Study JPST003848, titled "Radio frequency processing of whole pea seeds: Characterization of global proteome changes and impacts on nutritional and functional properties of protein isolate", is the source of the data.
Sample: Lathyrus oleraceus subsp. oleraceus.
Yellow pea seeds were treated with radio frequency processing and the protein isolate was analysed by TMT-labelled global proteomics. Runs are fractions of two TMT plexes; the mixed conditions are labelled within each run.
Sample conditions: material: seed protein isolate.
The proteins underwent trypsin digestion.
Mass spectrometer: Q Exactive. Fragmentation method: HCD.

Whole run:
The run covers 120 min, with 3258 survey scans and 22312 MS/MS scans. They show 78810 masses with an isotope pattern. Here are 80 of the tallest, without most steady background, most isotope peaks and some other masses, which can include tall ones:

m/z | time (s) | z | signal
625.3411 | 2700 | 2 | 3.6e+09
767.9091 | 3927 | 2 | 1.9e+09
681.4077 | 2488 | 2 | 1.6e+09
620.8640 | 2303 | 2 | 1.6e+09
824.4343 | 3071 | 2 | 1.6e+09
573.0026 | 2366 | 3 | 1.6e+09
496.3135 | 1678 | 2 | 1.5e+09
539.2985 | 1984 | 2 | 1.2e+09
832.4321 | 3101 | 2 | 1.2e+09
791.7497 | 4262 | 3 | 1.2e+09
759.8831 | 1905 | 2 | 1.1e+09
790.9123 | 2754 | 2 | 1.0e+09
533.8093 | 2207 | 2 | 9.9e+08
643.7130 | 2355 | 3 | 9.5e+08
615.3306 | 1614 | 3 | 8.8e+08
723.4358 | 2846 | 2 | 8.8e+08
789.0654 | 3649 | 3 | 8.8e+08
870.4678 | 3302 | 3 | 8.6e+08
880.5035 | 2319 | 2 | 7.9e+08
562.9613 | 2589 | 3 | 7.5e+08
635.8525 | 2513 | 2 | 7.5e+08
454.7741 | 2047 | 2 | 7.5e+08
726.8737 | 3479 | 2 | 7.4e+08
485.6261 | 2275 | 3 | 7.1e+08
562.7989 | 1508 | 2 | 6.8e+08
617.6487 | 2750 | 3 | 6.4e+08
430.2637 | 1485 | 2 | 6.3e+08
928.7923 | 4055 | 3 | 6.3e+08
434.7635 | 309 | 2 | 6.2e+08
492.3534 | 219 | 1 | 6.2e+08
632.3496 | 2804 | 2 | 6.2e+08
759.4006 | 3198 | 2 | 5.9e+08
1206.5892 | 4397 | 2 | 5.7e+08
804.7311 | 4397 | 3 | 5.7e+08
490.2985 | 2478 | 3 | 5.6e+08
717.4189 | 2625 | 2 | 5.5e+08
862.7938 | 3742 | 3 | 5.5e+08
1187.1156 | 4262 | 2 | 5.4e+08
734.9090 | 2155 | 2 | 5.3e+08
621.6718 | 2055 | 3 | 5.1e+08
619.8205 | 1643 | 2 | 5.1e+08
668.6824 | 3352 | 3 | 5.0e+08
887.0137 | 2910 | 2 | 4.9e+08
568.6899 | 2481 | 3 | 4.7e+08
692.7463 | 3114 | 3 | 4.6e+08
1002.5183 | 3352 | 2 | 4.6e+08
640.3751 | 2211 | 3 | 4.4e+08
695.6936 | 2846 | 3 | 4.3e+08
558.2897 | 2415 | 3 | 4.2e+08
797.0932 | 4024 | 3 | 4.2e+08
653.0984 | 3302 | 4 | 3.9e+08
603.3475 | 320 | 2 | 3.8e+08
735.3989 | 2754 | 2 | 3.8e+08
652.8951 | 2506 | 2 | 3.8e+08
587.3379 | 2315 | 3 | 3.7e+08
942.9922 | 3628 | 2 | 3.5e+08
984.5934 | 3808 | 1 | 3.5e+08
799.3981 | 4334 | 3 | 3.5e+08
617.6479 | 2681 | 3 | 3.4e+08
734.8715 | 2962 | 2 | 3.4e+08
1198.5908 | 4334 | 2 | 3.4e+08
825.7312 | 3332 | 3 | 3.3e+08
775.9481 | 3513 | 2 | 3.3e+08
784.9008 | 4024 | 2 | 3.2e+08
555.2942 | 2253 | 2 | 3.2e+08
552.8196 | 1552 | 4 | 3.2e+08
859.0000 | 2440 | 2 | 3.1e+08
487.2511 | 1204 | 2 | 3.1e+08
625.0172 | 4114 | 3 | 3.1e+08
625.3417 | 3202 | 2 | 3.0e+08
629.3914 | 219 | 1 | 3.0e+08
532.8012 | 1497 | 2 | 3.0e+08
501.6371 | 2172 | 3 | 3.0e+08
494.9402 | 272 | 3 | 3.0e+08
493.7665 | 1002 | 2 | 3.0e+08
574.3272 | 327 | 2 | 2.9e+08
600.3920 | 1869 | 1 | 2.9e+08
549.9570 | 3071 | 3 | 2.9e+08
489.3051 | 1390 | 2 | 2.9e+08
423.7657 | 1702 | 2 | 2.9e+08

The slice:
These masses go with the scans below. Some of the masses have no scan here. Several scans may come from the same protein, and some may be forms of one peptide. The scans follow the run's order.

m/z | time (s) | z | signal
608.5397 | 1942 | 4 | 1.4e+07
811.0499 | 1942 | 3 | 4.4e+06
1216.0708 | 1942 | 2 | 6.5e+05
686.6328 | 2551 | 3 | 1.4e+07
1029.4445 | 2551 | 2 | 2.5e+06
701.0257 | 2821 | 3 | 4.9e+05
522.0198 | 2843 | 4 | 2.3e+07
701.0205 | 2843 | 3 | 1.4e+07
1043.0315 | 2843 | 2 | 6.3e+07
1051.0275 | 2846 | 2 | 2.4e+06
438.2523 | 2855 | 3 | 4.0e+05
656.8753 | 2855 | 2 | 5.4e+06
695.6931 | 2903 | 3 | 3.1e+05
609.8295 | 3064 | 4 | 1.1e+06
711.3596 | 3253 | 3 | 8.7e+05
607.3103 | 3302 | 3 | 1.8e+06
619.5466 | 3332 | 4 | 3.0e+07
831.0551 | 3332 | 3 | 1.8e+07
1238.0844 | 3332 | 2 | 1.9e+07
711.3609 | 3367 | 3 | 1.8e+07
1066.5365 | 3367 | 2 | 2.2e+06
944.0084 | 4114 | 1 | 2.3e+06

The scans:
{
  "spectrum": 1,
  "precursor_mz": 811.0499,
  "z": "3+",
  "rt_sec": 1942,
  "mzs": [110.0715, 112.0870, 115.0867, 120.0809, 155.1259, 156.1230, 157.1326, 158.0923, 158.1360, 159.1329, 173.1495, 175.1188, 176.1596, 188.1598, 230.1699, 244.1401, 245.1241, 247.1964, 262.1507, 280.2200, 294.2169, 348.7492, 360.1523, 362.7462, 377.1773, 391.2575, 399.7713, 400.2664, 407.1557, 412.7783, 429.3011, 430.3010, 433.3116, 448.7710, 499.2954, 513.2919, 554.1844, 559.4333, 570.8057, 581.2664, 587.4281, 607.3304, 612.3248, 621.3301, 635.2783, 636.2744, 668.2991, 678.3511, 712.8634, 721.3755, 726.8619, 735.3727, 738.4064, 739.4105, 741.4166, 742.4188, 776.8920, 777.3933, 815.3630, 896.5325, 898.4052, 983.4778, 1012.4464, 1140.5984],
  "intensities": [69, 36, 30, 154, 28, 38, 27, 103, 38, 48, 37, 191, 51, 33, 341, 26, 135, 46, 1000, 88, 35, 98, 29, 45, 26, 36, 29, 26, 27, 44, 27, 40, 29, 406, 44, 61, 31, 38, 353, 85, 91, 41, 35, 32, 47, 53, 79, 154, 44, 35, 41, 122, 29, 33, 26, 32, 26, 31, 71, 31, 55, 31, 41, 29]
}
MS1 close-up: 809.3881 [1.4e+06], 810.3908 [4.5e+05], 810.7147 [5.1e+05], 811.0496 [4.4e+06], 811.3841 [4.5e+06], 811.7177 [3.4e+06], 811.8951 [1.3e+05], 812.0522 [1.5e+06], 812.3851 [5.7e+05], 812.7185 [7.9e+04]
Peak annotations: 175.1188 is y1 +R, 262.1507 is y2 +S, 377.1773 is y3 +D, 581.2664 is y5 +GF, 668.2991 is y6 +S, 815.3630 is y7 +F, 587.4281 is b1 +(tmt)-K(tmt), 294.2169 is b1++, 362.7462 is b2++ +H, 391.2575 is b3++ +G, 896.5325 is b4 +D, 448.7710 is b4++, 513.2919 is b5++ +E, 1140.5984 is b6 +D, 570.8057 is b6++, 621.3301 is b7++ +T, 678.3511 is b8++ +N, 735.3727 is b9++ +N, 158.0923 is y1-NH3, 244.1401 is y2-H2O, 245.1241 is y2-NH3, 360.1523 is y3-NH3, 898.4052 is y8-CH4SO, 1012.4464 is y9-CH4SO, 612.3248 is b7-H2O++, 726.8619 is b9-NH3++, 559.4333 is a1, 407.1557 is SGFD internal, 110.0715 is imm(H), 112.0870 is imm(R-NH3), 120.0809 is imm(F), 230.1699 is whole tag
Sequences that fit:
1. (tmt)-K(tmt)HGDEDTNNM(ox)FSGFDSR (confidence 99%)
Source protein: Cupin type-1 domain-containing protein (KIW84_032049, A0A9D4XTC5)

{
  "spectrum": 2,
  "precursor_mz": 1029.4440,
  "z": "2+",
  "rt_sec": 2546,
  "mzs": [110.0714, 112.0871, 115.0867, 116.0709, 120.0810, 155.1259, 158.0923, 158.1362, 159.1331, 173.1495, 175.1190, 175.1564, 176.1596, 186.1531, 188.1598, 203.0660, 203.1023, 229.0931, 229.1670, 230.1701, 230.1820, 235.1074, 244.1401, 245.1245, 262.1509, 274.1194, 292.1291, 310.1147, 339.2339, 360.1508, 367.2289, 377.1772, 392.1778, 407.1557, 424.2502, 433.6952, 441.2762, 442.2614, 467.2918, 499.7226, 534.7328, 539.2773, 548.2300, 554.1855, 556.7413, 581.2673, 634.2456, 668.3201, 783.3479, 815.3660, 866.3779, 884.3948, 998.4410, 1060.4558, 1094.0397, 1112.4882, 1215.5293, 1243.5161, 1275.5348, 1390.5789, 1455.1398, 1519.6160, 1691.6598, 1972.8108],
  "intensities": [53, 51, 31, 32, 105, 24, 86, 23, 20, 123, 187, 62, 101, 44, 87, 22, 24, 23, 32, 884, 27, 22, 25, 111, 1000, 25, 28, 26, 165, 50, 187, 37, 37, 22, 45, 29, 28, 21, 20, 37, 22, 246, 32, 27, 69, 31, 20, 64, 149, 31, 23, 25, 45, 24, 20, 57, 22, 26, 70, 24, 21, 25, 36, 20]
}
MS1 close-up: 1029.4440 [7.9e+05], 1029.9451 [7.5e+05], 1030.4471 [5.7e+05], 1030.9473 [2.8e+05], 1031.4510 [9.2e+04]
Relative to scan 1, this peptide measures about 373.25 Da lighter. The peaks in common include scan 1's y1, y2, y3, y5 and y7.
Peak annotations: 175.1190 is y1 +R, 262.1509 is y2 +S, 377.1772 is y3 +D, 581.2673 is y5 +GF, 815.3660 is y7 +FS, 1060.4558 is y9 +NM, 1275.5348 is y11 +TN, 1519.6160 is y13 +ED, 1691.6598 is y15 +GD, 367.2289 is b1 +(tmt)-H, 424.2502 is b2 +G, 539.2773 is b3 +D, 668.3201 is b4 +E, 783.3479 is b5 +D, 884.3948 is b6 +T, 998.4410 is b7 +N, 1112.4882 is b8 +N, 556.7413 is b8++, 1243.5161 is b9 +M, 1390.5789 is b10 +F, 158.0923 is y1-NH3, 244.1401 is y2-H2O, 245.1245 is y2-NH3, 360.1508 is y3-NH3, 866.3779 is b6-H2O, 548.2300 is b8-NH3++, 339.2339 is a1, 1215.5293 is a9, 203.0660 is DS internal, 229.0931 is NN internal, 235.1074 is FS internal, 274.1194 is FSG-H2O internal, 292.1291 is FSG internal, 407.1557 is SGFD internal, 110.0714 is imm(H), 112.0871 is imm(R-NH3), 120.0810 is imm(F), 230.1701 is whole tag
Sequences that fit:
1. (tmt)-HGDEDTNNMFSGFDSR (confidence 99%)
Source protein: Cupin type-1 domain-containing protein (KIW84_032049, A0A9D4XTC5)

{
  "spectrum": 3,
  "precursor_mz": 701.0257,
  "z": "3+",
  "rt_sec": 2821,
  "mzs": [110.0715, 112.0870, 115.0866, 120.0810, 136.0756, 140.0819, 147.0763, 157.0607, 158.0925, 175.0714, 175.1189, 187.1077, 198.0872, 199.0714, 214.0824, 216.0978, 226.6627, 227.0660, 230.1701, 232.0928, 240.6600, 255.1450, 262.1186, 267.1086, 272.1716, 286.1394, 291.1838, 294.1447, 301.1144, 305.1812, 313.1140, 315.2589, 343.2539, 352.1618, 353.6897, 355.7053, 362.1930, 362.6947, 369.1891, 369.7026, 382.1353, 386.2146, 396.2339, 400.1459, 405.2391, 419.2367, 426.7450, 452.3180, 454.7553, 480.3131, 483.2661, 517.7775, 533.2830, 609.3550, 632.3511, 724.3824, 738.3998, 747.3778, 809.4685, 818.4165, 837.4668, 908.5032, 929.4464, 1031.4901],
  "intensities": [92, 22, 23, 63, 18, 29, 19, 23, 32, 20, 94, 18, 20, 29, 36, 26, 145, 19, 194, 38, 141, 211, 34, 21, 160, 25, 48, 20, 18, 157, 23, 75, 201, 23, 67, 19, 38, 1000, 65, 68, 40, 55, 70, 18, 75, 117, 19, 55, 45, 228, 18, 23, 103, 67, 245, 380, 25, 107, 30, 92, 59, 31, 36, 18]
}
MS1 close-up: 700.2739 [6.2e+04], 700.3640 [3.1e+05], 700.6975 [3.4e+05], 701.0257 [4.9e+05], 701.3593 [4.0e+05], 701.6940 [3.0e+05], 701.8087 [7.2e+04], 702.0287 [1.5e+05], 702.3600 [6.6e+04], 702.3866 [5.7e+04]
Peak annotations: nothing assigned
Sequences that fit: unidentified

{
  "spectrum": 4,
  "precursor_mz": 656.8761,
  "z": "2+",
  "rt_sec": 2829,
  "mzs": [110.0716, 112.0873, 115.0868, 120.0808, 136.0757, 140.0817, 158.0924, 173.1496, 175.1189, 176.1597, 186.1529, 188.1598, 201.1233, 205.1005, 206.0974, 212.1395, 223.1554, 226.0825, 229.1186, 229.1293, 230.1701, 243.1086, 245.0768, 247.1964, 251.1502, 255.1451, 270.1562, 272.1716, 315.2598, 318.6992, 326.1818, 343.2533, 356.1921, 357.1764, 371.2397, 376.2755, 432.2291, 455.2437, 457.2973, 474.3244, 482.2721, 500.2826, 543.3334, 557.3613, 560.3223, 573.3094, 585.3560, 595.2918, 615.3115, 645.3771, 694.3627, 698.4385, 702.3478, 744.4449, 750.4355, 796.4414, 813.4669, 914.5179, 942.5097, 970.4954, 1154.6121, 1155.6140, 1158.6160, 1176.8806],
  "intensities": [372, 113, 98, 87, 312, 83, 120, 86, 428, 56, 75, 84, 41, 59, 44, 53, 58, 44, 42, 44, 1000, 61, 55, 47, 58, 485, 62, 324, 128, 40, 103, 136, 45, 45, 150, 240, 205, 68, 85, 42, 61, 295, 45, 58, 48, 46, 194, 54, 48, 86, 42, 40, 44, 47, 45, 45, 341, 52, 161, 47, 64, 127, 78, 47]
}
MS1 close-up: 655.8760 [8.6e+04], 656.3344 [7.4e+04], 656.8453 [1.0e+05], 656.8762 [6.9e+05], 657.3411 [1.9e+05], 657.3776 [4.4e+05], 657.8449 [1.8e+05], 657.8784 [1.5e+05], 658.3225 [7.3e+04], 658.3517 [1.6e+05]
Peak annotations: 175.1189 is y1 +R, 272.1716 is y2 +P, 371.2397 is y3 +V, 500.2826 is y4 +Q(deam), 615.3115 is y5 +D, 970.4954 is y8 +NQL, 343.2533 is b1 +(tmt)-L, 457.2973 is b2 +N, 585.3560 is b3 +Q, 698.4385 is b4 +L, 813.4669 is b5 +D, 942.5097 is b6 +Q(deam), 158.0924 is y1-NH3, 255.1451 is y2-NH3, 482.2721 is y4-H2O, 796.4414 is b5-NH3, 315.2598 is a1, 557.3613 is a3, 914.5179 is a6, 201.1233 is LD-CO internal, 229.1186 is LD internal, 243.1086 is NQ internal, 245.0768 is DQ(deam) internal, 356.1921 is NQL internal, 357.1764 is QLD internal, 112.0873 is imm(R-NH3), 230.1701 is whole tag
Sequences that fit:
1. (tmt)-LNQLDQ(deam)VPR (confidence 99%)
Source protein: Cupin type-1 domain-containing protein (KIW84_032049, A0A9D4XTC5)

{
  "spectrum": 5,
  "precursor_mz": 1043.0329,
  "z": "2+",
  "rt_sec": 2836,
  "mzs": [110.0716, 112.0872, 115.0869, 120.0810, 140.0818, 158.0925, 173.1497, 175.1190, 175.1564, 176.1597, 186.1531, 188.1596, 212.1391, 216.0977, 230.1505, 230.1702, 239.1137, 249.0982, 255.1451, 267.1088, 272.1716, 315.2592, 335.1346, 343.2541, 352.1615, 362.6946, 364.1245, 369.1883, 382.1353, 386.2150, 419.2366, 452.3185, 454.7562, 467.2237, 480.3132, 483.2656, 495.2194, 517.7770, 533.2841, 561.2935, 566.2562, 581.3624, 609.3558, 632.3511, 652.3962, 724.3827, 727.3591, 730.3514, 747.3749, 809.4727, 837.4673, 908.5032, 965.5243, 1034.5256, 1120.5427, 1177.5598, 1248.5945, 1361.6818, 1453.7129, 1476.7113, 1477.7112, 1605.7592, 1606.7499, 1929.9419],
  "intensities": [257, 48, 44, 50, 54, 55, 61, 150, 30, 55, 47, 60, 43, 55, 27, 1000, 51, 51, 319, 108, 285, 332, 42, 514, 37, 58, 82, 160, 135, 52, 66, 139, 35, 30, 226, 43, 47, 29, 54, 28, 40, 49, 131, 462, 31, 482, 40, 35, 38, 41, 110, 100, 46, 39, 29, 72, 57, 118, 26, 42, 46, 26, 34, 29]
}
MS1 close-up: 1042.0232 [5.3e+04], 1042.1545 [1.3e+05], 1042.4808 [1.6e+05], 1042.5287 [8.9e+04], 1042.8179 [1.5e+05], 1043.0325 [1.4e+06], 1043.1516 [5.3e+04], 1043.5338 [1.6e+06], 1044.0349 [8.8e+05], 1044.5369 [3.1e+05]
Peak annotations: 175.1190 is y1 +R, 272.1716 is y2 +P, 386.2150 is y3 +N, 533.2841 is y4 +F, 632.3511 is y5 +V, 747.3749 is y6 +D, 1120.5427 is y10, 1177.5598 is y11 +G, 1248.5945 is y12 +A, 1361.6818 is y13 +L, 1476.7113 is y14 +D, 1605.7592 is y15 +E, 343.2541 is b1 +(tmt)-L, 480.3132 is b2 +H, 609.3558 is b3 +E, 724.3827 is b4 +D, 837.4673 is b5 +L, 908.5032 is b6 +A, 965.5243 is b7 +G, 1453.7129 is b12, 727.3591 is b12++, 158.0925 is y1-NH3, 255.1451 is y2-NH3, 369.1883 is y3-NH3, 730.3514 is y6-NH3, 517.7770 is b8-H2O++, 561.2935 is b9-H2O++, 315.2592 is a1, 452.3185 is a2, 581.3624 is a3, 809.4727 is a5, 1034.5256 is p-NH3++, 216.0977 is SQ internal, 239.1137 is HE-CO internal, 249.0982 is HE-H2O internal, 267.1088 is HE internal, 364.1245 is HED-H2O internal, 382.1353 is HED internal, 495.2194 is HEDL internal, 110.0716 is imm(H), 112.0872 is imm(R-NH3), 120.0810 is imm(F), 230.1702 is whole tag, 1477.7112 is y14 isotope, 1606.7499 is y15 isotope
Sequences that fit:
1. (tmt)-LHEDLAGSSQADVFNPR (confidence 99%)
Source protein: Cupin type-1 domain-containing protein (KIW84_032049, A0A9D4XTC5)

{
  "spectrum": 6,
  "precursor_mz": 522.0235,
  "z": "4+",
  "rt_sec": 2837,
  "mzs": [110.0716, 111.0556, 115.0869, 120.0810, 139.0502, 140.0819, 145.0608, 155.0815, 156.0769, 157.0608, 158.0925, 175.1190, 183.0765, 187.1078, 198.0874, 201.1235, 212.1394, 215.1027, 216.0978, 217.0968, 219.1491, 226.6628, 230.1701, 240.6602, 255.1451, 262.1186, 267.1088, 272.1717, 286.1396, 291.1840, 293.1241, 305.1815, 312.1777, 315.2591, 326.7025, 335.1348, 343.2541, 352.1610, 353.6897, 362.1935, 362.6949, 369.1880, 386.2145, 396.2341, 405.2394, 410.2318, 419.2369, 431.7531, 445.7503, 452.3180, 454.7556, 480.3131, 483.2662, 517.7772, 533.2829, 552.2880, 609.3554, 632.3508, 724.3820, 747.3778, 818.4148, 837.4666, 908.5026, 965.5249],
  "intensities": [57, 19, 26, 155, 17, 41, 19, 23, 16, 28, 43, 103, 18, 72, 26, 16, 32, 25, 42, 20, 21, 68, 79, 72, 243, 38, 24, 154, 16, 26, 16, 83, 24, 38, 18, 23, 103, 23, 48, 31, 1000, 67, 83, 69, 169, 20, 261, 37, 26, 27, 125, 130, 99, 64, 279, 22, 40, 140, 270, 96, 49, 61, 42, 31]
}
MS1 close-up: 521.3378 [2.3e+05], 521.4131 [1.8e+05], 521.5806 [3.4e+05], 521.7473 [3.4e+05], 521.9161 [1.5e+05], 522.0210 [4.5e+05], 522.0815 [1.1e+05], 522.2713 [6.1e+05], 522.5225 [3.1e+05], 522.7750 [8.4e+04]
Same neutral mass as scan 5, at another charge and at about the same time. The peaks in common include scan 5's b6, b7, y1, y2, y3, y4, y5 and y6.
Peak annotations: 175.1190 is y1 +R, 272.1717 is y2 +P, 386.2145 is y3 +N, 533.2829 is y4 +F, 632.3508 is y5 +V, 747.3778 is y6 +D, 818.4148 is y7 +A, 343.2541 is b1 +(tmt)-L, 480.3131 is b2 +H, 240.6602 is b2++, 609.3554 is b3 +E, 305.1815 is b3++, 724.3820 is b4 +D, 362.6949 is b4++, 837.4666 is b5 +L, 419.2369 is b5++, 908.5026 is b6 +A, 454.7556 is b6++, 965.5249 is b7 +G, 483.2662 is b7++, 158.0925 is y1-NH3, 255.1451 is y2-NH3, 369.1880 is y3-NH3, 353.6897 is b4-H2O++, 410.2318 is b5-H2O++, 445.7503 is b6-H2O++, 517.7772 is b8-H2O++, 315.2591 is a1, 452.3180 is a2, 145.0608 is GS internal, 187.1078 is DV-CO internal, 198.0874 is SQ-H2O internal, 215.1027 is DV internal, 216.0978 is SQ internal, 262.1186 is FN internal, 267.1088 is HE internal, 286.1396 is ADV internal, 110.0716 is imm(H), 120.0810 is imm(F), 230.1701 is whole tag
Sequences that fit:
1. (tmt)-LHEDLAGSSQADVFNPR (confidence 90%)
Source protein: Cupin type-1 domain-containing protein (KIW84_032049, A0A9D4XTC5)

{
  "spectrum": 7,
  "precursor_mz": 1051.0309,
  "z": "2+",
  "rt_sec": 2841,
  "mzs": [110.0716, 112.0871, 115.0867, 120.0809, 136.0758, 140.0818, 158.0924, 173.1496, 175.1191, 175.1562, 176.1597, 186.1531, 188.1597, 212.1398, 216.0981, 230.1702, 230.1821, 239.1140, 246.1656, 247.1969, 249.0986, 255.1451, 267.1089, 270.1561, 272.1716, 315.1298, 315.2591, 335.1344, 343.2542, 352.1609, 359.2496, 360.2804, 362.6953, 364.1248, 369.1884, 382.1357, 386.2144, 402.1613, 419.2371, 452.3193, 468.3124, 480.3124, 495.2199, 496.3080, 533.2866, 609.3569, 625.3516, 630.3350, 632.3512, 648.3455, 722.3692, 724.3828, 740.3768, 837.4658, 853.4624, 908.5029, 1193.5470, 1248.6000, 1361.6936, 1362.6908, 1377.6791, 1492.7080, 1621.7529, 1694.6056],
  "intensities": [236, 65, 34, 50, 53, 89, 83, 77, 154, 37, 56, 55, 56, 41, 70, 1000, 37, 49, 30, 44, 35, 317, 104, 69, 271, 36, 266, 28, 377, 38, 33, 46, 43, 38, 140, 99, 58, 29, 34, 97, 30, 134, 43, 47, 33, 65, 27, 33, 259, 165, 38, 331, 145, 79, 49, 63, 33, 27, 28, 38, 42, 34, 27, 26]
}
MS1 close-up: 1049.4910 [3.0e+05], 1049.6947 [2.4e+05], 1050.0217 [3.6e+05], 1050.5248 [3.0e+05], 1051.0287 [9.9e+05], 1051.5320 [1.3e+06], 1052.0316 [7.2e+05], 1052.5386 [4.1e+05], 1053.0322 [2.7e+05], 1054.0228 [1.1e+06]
Peak annotations: nothing assigned
Sequences that fit: unidentified

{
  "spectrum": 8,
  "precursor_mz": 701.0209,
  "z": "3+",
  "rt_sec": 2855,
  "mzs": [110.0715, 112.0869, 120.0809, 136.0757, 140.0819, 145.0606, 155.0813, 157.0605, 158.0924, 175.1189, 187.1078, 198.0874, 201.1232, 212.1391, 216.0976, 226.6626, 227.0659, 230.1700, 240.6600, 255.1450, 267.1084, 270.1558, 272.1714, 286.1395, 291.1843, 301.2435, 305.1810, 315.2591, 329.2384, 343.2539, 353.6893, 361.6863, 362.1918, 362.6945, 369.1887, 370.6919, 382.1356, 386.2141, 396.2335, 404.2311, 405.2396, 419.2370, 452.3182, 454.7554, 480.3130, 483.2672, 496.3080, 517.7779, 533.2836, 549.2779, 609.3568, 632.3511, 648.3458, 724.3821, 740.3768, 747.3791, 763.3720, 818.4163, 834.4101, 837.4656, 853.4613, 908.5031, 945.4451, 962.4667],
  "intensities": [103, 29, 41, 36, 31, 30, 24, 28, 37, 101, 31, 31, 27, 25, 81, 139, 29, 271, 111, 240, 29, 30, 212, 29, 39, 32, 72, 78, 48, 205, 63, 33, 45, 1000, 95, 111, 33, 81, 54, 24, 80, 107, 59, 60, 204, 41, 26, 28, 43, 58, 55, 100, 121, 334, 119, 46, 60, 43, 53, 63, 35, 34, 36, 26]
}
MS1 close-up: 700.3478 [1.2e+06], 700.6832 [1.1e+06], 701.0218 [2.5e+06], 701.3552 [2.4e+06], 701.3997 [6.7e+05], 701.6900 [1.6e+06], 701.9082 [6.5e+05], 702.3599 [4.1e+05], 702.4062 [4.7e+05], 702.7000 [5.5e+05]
Peak annotations: nothing assigned
Sequences that fit: no confident match

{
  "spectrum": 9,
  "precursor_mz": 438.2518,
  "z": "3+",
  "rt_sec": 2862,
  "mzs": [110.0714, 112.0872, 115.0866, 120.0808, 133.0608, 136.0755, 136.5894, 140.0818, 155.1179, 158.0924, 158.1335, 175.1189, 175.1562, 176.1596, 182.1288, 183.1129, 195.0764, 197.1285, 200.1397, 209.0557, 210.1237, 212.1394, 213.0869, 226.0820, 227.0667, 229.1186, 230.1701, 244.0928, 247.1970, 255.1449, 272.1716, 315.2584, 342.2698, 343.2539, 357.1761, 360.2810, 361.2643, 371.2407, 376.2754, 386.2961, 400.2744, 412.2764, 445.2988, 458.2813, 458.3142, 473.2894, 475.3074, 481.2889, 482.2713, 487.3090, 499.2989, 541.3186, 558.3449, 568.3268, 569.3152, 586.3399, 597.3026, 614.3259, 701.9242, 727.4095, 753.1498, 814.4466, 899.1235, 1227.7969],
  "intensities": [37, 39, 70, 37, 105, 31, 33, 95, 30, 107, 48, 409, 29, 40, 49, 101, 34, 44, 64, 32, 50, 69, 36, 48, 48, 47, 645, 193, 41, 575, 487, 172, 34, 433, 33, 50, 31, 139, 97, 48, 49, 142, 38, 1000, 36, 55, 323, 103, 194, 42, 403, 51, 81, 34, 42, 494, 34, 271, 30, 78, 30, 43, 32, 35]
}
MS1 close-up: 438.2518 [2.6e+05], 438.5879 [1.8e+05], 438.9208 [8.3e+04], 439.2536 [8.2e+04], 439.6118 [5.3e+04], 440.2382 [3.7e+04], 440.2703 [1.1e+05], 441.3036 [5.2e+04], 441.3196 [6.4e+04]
Same neutral mass as scan 4, at another charge. A modification may sit on another residue here, which would move the fragments between the two sites. The peaks in common include scan 4's b1, y1, y2 and y3.
Peak annotations: 175.1189 is y1 +R, 272.1716 is y2 +P, 136.5894 is y2++, 371.2407 is y3 +V, 499.2989 is y4 +Q, 614.3259 is y5 +D, 727.4095 is y6 +L, 343.2539 is b1 +(tmt)-L, 458.2813 is b2 +N(deam), 586.3399 is b3 +Q, 814.4466 is b5 +LD, 158.0924 is y1-NH3, 255.1449 is y2-NH3, 481.2889 is y4-H2O, 482.2713 is y4-NH3, 597.3026 is y5-NH3, 568.3268 is b3-H2O, 569.3152 is b3-NH3, 315.2584 is a1, 558.3449 is a3, 197.1285 is VP internal, 229.1186 is LD internal, 244.0928 is N(deam)Q internal, 357.1761 is N(deam)QL internal, 112.0872 is imm(R-NH3), 230.1701 is whole tag
Sequences that fit:
1. (tmt)-LN(deam)QLDQVPR (confidence 99%)
Source protein: Cupin type-1 domain-containing protein (KIW84_032049, A0A9D4XTC5)

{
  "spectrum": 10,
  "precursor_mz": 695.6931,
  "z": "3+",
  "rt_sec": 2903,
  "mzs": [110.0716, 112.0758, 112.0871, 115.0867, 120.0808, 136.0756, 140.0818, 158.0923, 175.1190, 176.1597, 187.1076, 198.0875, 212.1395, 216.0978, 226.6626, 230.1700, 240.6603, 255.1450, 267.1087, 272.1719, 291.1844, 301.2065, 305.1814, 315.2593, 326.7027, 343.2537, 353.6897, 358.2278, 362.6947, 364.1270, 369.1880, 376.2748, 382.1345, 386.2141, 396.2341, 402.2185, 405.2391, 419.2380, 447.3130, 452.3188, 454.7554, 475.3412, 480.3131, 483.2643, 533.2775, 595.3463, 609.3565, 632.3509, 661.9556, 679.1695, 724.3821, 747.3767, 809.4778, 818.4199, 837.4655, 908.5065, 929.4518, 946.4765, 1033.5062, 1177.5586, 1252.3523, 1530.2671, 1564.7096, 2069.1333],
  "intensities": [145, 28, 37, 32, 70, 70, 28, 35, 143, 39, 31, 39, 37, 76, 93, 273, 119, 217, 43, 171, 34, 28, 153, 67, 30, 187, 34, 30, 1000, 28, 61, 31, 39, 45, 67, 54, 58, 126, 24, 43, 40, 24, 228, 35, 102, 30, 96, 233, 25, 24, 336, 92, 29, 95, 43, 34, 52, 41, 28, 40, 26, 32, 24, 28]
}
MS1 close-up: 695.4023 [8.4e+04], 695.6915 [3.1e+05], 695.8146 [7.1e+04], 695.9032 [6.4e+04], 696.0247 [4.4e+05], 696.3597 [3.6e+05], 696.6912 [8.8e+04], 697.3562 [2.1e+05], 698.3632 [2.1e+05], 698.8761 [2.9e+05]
The same neutral mass as scan 5, in a different charge state. Shared peaks include scan 5's b6, y1, y2, y3, y4, y5, y6 and y11.
Peak annotations: 175.1190 is y1 +R, 272.1719 is y2 +P, 386.2141 is y3 +N, 533.2775 is y4 +F, 632.3509 is y5 +V, 747.3767 is y6 +D, 818.4199 is y7 +A, 946.4765 is y8 +Q, 1033.5062 is y9 +S, 1177.5586 is y11 +GS, 343.2537 is b1 +(tmt)-L, 480.3131 is b2 +H, 240.6603 is b2++, 609.3565 is b3 +E, 305.1814 is b3++, 724.3821 is b4 +D, 362.6947 is b4++, 837.4655 is b5 +L, 419.2380 is b5++, 908.5065 is b6 +A, 454.7554 is b6++, 483.2643 is b7++ +G, 158.0923 is y1-NH3, 255.1450 is y2-NH3, 369.1880 is y3-NH3, 929.4518 is y8-NH3, 353.6897 is b4-H2O++, 315.2593 is a1, 452.3188 is a2, 198.0875 is SQ-H2O internal, 216.0978 is SQ internal, 267.1087 is HE internal, 364.1270 is HED-H2O internal, 382.1345 is HED internal, 110.0716 is imm(H), 112.0871 is imm(R-NH3), 120.0808 is imm(F), 230.1700 is whole tag
Sequences that fit:
1. (tmt)-LHEDLAGSSQADVFNPR (confidence 99%)
Source protein: Cupin type-1 domain-containing protein (KIW84_032049, A0A9D4XTC5)

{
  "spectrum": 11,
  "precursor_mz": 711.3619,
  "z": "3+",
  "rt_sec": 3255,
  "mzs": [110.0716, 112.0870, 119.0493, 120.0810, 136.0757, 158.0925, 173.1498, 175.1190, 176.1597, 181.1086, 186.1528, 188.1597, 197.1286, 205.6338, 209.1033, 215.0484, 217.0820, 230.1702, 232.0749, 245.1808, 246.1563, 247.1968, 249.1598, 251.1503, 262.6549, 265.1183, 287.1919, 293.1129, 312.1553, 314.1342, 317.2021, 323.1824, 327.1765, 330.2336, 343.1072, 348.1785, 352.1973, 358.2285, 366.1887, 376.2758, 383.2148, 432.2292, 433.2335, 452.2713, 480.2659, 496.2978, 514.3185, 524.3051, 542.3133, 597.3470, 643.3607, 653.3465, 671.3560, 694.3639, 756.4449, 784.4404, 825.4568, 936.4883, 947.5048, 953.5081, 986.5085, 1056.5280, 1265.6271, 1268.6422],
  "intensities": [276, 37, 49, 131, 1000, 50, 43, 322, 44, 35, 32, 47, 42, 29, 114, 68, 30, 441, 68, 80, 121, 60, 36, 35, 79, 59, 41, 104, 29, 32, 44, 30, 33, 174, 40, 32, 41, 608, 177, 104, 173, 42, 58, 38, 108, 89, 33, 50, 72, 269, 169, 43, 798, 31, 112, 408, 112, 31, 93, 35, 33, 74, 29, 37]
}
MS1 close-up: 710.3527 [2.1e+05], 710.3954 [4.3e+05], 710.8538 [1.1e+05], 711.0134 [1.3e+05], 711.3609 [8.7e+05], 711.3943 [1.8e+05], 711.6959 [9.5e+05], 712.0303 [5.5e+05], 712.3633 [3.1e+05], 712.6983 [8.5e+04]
Peak annotations: 175.1190 is y1 +R, 246.1563 is y2 +A, 383.2148 is y3 +H, 496.2978 is y4 +I, 597.3470 is y5 +T, 825.4568 is y7 +LD, 953.5081 is y8 +Q, 1056.5280 is y9 +C, 358.2285 is b1 +(tmt)-Q, 542.3133 is b3 +PS, 671.3560 is b4 +E, 784.4404 is b5 +L, 947.5048 is b6 +Y, 158.0925 is y1-NH3, 366.1887 is y3-NH3, 694.3639 is y6-H2O, 348.1785 is y6-NH3++, 936.4883 is y8-NH3, 524.3051 is b3-H2O, 653.3465 is b4-H2O, 330.2336 is a1, 514.3185 is a3, 643.3607 is a4, 756.4449 is a5, 181.1086 is HA-CO internal, 209.1033 is HA internal, 217.0820 is SE internal, 232.0749 is CQ internal, 251.1503 is IH internal, 265.1183 is YE-CO internal, 293.1129 is YE internal, 314.1342 is PSE internal, 352.1973 is TIH internal, 110.0716 is imm(H), 112.0870 is imm(R-NH3), 136.0757 is imm(Y), 230.1702 is whole tag
Sequences that fit:
1. (tmt)-QPSELYECQLDTIHAR (confidence 99%)
Source protein: Cupin type-1 domain-containing protein (KIW84_032049, A0A9D4XTC5)

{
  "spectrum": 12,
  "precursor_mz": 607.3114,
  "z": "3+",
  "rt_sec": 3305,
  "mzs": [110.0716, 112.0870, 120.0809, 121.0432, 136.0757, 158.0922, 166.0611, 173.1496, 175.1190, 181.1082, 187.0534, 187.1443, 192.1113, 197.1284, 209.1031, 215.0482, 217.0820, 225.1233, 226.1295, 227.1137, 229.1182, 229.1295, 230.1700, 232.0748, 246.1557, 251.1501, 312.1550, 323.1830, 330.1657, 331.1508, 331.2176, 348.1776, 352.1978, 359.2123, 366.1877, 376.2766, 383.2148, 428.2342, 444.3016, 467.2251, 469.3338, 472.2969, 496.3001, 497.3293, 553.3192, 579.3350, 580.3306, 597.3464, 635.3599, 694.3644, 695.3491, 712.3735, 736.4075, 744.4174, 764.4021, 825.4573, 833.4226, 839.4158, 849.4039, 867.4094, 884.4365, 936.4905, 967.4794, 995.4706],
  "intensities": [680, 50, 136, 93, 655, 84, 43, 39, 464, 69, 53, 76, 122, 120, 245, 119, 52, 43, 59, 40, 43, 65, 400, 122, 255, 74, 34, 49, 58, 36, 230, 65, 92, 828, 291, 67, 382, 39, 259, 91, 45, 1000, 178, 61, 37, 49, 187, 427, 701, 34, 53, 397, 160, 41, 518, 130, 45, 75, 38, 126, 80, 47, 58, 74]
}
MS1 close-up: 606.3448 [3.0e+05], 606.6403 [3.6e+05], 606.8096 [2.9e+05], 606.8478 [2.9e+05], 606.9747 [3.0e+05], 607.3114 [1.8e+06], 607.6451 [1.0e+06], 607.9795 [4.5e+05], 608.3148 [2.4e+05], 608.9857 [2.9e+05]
Relative to scan 11, this peptide measures about 312.15 Da lighter. The peaks in common include that scan's y1, y2, y3, y4, y5 and y7. Moved by the same mass: that scan's b4 to 359.2123 (b1 here), b5 to 472.2969 (b2 here), b6 to 635.3599 (b3 here).
Peak annotations: 175.1190 is y1 +R, 246.1557 is y2 +A, 383.2148 is y3 +H, 192.1113 is y3++, 496.3001 is y4 +I, 597.3464 is y5 +T, 712.3735 is y6 +D, 825.4573 is y7 +L, 359.2123 is b1 +(tmt)-E, 472.2969 is b2 +L, 635.3599 is b3 +Y, 764.4021 is b4 +E, 867.4094 is b5 +C, 995.4706 is b6 +Q, 158.0922 is y1-NH3, 229.1295 is y2-NH3, 366.1877 is y3-NH3, 579.3350 is y5-H2O, 694.3644 is y6-H2O, 695.3491 is y6-NH3, 348.1776 is y6-NH3++, 936.4905 is y8-NH3, 849.4039 is b5-H2O, 331.2176 is a1, 444.3016 is a2, 736.4075 is a4, 839.4158 is a5, 967.4794 is a6, 181.1082 is HA-CO internal, 209.1031 is HA internal, 217.0820 is DT internal, 229.1182 is LD internal, 232.0748 is CQ internal, 251.1501 is IH internal, 312.1550 is LDT-H2O internal, 330.1657 is LDT internal, 352.1978 is TIH internal, 467.2251 is DTIH internal, 110.0716 is imm(H), 112.0870 is imm(R-NH3), 136.0757 is imm(Y), 230.1700 is whole tag
Sequences that fit:
1. (tmt)-ELYECQLDTIHAR (confidence 99%)
Source protein: Cupin type-1 domain-containing protein (KIW84_032049, A0A9D4XTC5)

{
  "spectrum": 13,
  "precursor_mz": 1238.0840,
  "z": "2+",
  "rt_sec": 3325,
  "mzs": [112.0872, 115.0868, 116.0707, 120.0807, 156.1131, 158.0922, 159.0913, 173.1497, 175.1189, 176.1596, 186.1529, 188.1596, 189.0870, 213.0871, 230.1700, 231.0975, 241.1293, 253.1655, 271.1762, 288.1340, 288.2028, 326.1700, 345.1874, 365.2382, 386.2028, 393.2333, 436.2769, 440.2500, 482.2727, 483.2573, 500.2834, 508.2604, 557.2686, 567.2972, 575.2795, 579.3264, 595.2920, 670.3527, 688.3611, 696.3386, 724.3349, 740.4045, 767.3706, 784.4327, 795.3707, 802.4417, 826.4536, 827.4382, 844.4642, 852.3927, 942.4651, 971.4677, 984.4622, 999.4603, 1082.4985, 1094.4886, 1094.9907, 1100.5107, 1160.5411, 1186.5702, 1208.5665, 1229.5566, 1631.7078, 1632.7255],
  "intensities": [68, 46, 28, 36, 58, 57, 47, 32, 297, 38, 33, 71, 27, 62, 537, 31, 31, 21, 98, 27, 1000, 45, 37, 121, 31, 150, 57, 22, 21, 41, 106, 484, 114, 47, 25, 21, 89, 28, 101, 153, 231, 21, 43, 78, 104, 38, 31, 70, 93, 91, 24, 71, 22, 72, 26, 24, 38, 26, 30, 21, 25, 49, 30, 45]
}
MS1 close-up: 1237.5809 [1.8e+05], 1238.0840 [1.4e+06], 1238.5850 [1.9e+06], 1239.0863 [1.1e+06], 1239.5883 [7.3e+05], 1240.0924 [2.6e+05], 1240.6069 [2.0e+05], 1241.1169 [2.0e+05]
Peak annotations: 175.1189 is y1 +R, 288.2028 is y2 +L, 500.2834 is y4 +PD, 844.4642 is y7 +STR, 984.4622 is y17++, 393.2333 is b1 +(tmt)-Y, 508.2604 is b2 +D, 595.2920 is b3 +S, 724.3349 is b4 +E, 795.3707 is b5 +A, 852.3927 is b6 +G, 999.4603 is b7 +F, 1100.5107 is b8 +T, 1229.5566 is b9 +E, 1631.7078 is b12 +TWD, 1094.4886 is b17++, 158.0922 is y1-NH3, 271.1762 is y2-NH3, 386.2028 is y3-NH3, 482.2727 is y4-H2O, 483.2573 is y4-NH3, 740.4045 is y6-NH3, 826.4536 is y7-H2O, 827.4382 is y7-NH3, 942.4651 is y8-NH3, 1082.4985 is b8-H2O, 365.2382 is a1, 567.2972 is a3, 696.3386 is a4, 971.4677 is a7, 189.0870 is ST internal, 213.0871 is PD internal, 231.0975 is TE internal, 288.1340 is TW internal, 326.1700 is PDL internal, 345.1874 is STR internal, 112.0872 is imm(R-NH3), 120.0807 is imm(F), 159.0913 is imm(W), 230.1700 is whole tag, 1094.9907 is b17++ isotope
Sequences that fit:
1. (tmt)-YDSEAGFTETWDSTRPDLR (confidence 99%)
Source protein: Cupin type-1 domain-containing protein (KIW84_032049, A0A9D4XTC5)

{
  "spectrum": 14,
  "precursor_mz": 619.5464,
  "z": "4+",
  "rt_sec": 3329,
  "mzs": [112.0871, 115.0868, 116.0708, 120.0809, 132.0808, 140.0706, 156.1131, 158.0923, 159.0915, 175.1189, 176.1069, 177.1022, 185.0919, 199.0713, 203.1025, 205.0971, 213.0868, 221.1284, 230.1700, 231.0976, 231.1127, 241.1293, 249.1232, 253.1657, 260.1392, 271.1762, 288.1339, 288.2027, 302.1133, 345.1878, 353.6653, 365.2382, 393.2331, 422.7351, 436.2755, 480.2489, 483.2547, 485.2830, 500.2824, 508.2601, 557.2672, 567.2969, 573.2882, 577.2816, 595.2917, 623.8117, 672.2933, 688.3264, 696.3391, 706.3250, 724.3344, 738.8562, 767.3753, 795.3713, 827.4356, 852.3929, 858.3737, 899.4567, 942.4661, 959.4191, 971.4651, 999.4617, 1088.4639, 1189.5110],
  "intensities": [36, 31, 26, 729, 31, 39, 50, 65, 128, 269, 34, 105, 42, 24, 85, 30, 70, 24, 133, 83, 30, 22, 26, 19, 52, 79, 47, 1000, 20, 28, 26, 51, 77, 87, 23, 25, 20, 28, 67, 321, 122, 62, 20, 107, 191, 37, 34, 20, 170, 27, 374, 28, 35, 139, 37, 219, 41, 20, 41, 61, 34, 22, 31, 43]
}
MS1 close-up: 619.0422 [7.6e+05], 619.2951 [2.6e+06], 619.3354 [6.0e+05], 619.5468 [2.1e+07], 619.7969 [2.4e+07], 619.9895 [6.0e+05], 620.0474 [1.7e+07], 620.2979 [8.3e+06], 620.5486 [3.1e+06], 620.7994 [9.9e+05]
Same neutral mass as scan 13, at another charge and at about the same time. Shared peaks include that scan's b3, b4, b5, b6, b7, y1, y2 and y4.
Peak annotations: 175.1189 is y1 +R, 288.2027 is y2 +L, 500.2824 is y4 +PD, 422.7351 is y7++ +STR, 480.2489 is y8++ +D, 573.2882 is y9++ +W, 623.8117 is y10++ +T, 688.3264 is y11++ +E, 738.8562 is y12++ +T, 393.2331 is b1 +(tmt)-Y, 508.2601 is b2 +D, 595.2917 is b3 +S, 724.3344 is b4 +E, 795.3713 is b5 +A, 852.3929 is b6 +G, 999.4617 is b7 +F, 158.0923 is y1-NH3, 271.1762 is y2-NH3, 483.2547 is y4-NH3, 827.4356 is y7-NH3, 942.4661 is y8-NH3, 577.2816 is b3-H2O, 706.3250 is b4-H2O, 365.2382 is a1, 567.2969 is a3, 696.3391 is a4, 767.3753 is a5, 971.4651 is a7, 177.1022 is GF-CO internal, 185.0919 is PD-CO internal, 203.1025 is TE-CO internal, 205.0971 is GF internal, 213.0868 is PD internal, 221.1284 is FT-CO internal, 231.0976 is TE internal, 231.1127 is FT-H2O internal, 249.1232 is FT internal, 260.1392 is TW-CO internal, 288.1339 is TW internal, 302.1133 is WD internal, 345.1878 is STR internal, 112.0871 is imm(R-NH3), 120.0809 is imm(F), 159.0915 is imm(W), 230.1700 is whole tag
Sequences that fit:
1. (tmt)-YDSEAGFTETWDSTRPDLR (confidence 99%)
Source protein: Cupin type-1 domain-containing protein (KIW84_032049, A0A9D4XTC5)

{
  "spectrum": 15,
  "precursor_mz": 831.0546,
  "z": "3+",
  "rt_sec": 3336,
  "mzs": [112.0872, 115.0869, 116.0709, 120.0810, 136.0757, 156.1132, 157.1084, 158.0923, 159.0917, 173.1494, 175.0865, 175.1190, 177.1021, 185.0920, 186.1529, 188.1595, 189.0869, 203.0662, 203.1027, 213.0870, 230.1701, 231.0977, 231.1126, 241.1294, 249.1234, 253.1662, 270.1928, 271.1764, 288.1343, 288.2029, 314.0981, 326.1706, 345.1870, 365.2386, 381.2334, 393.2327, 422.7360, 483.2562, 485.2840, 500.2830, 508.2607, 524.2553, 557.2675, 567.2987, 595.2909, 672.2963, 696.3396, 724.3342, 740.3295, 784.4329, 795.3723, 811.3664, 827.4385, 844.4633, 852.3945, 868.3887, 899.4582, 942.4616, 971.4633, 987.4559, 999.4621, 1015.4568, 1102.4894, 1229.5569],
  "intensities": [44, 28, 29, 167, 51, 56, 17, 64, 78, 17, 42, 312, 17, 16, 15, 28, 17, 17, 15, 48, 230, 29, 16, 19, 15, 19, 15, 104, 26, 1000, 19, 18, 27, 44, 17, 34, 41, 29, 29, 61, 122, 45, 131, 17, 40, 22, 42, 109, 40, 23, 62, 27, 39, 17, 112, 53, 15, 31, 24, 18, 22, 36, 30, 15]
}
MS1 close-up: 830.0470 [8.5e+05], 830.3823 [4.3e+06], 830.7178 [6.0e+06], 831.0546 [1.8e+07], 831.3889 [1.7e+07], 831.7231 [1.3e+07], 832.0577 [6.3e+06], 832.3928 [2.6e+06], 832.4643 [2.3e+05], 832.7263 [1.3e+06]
Relative to scan 14, the neutral mass is about 15.99 Da heavier. The peaks in common include that scan's b4, b5, b6, b7, y1, y2, y4 and y7++.
Peak annotations: 175.1190 is y1 +R, 288.2029 is y2 +L, 500.2830 is y4 +PD, 844.4633 is y7 +STR, 422.7360 is y7++, 393.2327 is b1 +(tmt)-Y, 508.2607 is b2 +D, 595.2909 is b3 +S, 724.3342 is b4 +E, 795.3723 is b5 +A, 852.3945 is b6 +G, 999.4621 is b7 +F, 1229.5569 is b9 +TE, 1102.4894 is b17++, 157.1084 is y1-H2O, 158.0923 is y1-NH3, 270.1928 is y2-H2O, 271.1764 is y2-NH3, 483.2562 is y4-NH3, 827.4385 is y7-NH3, 942.4616 is y8-NH3, 365.2386 is a1, 567.2987 is a3, 696.3396 is a4, 971.4633 is a7, 185.0920 is PD-CO internal, 189.0869 is ST internal, 203.0662 is DS internal, 203.1027 is TE-CO internal, 213.0870 is PD internal, 231.0977 is TE internal, 231.1126 is FT-H2O internal, 249.1234 is FT internal, 326.1706 is PDL internal, 345.1870 is STR internal, 112.0872 is imm(R-NH3), 120.0810 is imm(F), 136.0757 is imm(Y), 159.0917 is imm(W), 230.1701 is whole tag
Sequences that fit:
1. (tmt)-YDSEAGFTETW(ox)DSTRPDLR (confidence 70%)
Source protein: Cupin type-1 domain-containing protein (KIW84_032049, A0A9D4XTC5), if the peptide is right

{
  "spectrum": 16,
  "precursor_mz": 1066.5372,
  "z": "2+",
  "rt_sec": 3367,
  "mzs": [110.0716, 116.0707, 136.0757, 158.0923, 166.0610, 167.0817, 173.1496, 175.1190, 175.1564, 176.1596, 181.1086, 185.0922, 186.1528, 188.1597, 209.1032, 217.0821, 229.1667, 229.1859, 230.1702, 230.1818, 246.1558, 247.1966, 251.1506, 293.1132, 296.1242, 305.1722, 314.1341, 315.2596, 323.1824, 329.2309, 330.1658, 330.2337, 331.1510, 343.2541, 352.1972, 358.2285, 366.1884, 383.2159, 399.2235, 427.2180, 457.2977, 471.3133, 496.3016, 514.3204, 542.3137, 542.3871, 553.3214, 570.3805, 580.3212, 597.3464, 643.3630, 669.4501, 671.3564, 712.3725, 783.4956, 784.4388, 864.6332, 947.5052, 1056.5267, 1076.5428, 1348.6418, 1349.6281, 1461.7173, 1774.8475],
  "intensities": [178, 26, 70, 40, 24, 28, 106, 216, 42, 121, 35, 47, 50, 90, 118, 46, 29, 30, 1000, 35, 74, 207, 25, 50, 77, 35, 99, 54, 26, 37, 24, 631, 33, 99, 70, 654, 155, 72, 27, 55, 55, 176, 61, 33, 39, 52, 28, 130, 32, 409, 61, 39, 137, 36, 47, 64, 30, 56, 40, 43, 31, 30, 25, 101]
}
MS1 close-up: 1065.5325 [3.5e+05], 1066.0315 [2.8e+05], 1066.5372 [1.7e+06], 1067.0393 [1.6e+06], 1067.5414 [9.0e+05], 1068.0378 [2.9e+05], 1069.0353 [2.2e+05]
The same neutral mass as scan 11, at another charge, but 2 min later. Shared peaks include scan 11's b5, b6, y1, y2, y3, y4, y5 and y9.
Peak annotations: 175.1190 is y1 +R, 246.1558 is y2 +A, 383.2159 is y3 +H, 496.3016 is y4 +I, 597.3464 is y5 +T, 712.3725 is y6 +D, 1056.5267 is y9 +CQL, 1348.6418 is y11 +YE, 1461.7173 is y12 +L, 1774.8475 is y15 +PSE, 358.2285 is b1 +(tmt)-Q, 542.3137 is b3 +PS, 671.3564 is b4 +E, 784.4388 is b5 +L, 947.5052 is b6 +Y, 1076.5428 is b7 +E, 158.0923 is y1-NH3, 366.1884 is y3-NH3, 580.3212 is y5-NH3, 330.2337 is a1, 514.3204 is a3, 643.3630 is a4, 167.0817 is PS-H2O internal, 181.1086 is HA-CO internal, 185.0922 is PS internal, 209.1032 is HA internal, 217.0821 is SE internal, 251.1506 is IH internal, 293.1132 is YE internal, 296.1242 is PSE-H2O internal, 314.1341 is PSE internal, 330.1658 is SEL internal, 352.1972 is TIH internal, 427.2180 is PSEL internal, 110.0716 is imm(H), 136.0757 is imm(Y), 230.1702 is whole tag
Sequences that fit:
1. (tmt)-QPSELYECQLDTIHAR (confidence 99%)
Source protein: Cupin type-1 domain-containing protein (KIW84_032049, A0A9D4XTC5)

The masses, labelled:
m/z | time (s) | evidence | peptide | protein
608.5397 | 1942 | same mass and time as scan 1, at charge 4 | (tmt)-K(tmt)HGDEDTNNM(ox)FSGFDSR | Cupin type-1 domain-containing protein (A0A9D4XTC5)
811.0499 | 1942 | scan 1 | (tmt)-K(tmt)HGDEDTNNM(ox)FSGFDSR | Cupin type-1 domain-containing protein (A0A9D4XTC5)
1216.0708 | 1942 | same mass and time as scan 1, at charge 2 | (tmt)-K(tmt)HGDEDTNNM(ox)FSGFDSR | Cupin type-1 domain-containing protein (A0A9D4XTC5)
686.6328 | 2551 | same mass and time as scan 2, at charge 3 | (tmt)-HGDEDTNNMFSGFDSR | Cupin type-1 domain-containing protein (A0A9D4XTC5)
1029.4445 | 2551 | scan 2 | (tmt)-HGDEDTNNMFSGFDSR | Cupin type-1 domain-containing protein (A0A9D4XTC5)
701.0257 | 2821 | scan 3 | unknown | -
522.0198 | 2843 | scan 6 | (tmt)-LHEDLAGSSQADVFNPR | Cupin type-1 domain-containing protein (A0A9D4XTC5)
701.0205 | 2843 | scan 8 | unknown | -
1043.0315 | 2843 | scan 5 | (tmt)-LHEDLAGSSQADVFNPR | Cupin type-1 domain-containing protein (A0A9D4XTC5)
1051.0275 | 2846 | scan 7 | unknown | -
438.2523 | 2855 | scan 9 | (tmt)-LN(deam)QLDQVPR | Cupin type-1 domain-containing protein (A0A9D4XTC5)
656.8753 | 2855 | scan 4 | (tmt)-LNQLDQ(deam)VPR | Cupin type-1 domain-containing protein (A0A9D4XTC5)
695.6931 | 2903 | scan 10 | (tmt)-LHEDLAGSSQADVFNPR | Cupin type-1 domain-containing protein (A0A9D4XTC5)
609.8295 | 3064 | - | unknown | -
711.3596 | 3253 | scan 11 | (tmt)-QPSELYECQLDTIHAR | Cupin type-1 domain-containing protein (A0A9D4XTC5)
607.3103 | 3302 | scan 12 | (tmt)-ELYECQLDTIHAR | Cupin type-1 domain-containing protein (A0A9D4XTC5)
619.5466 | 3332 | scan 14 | (tmt)-YDSEAGFTETWDSTRPDLR | Cupin type-1 domain-containing protein (A0A9D4XTC5)
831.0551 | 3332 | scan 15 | (tmt)-YDSEAGFTETW(ox)DSTRPDLR (uncertain) | Cupin type-1 domain-containing protein (A0A9D4XTC5), if the peptide is right
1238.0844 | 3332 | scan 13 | (tmt)-YDSEAGFTETWDSTRPDLR | Cupin type-1 domain-containing protein (A0A9D4XTC5)
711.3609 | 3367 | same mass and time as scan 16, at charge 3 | (tmt)-QPSELYECQLDTIHAR | Cupin type-1 domain-containing protein (A0A9D4XTC5)
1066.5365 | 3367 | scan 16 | (tmt)-QPSELYECQLDTIHAR | Cupin type-1 domain-containing protein (A0A9D4XTC5)
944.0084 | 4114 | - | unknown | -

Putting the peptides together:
- Scans 1, 2, 4, 5, 6, 9, 10, 11, 12, 13, 14 and 16: 7 peptides of Cupin type-1 domain-containing protein (KIW84_032049, A0A9D4XTC5). These scans cover residues 30-45, 51-69, 177-185, 205-221 and 389-405 of its 566 residues. Scan 15 may belong here too.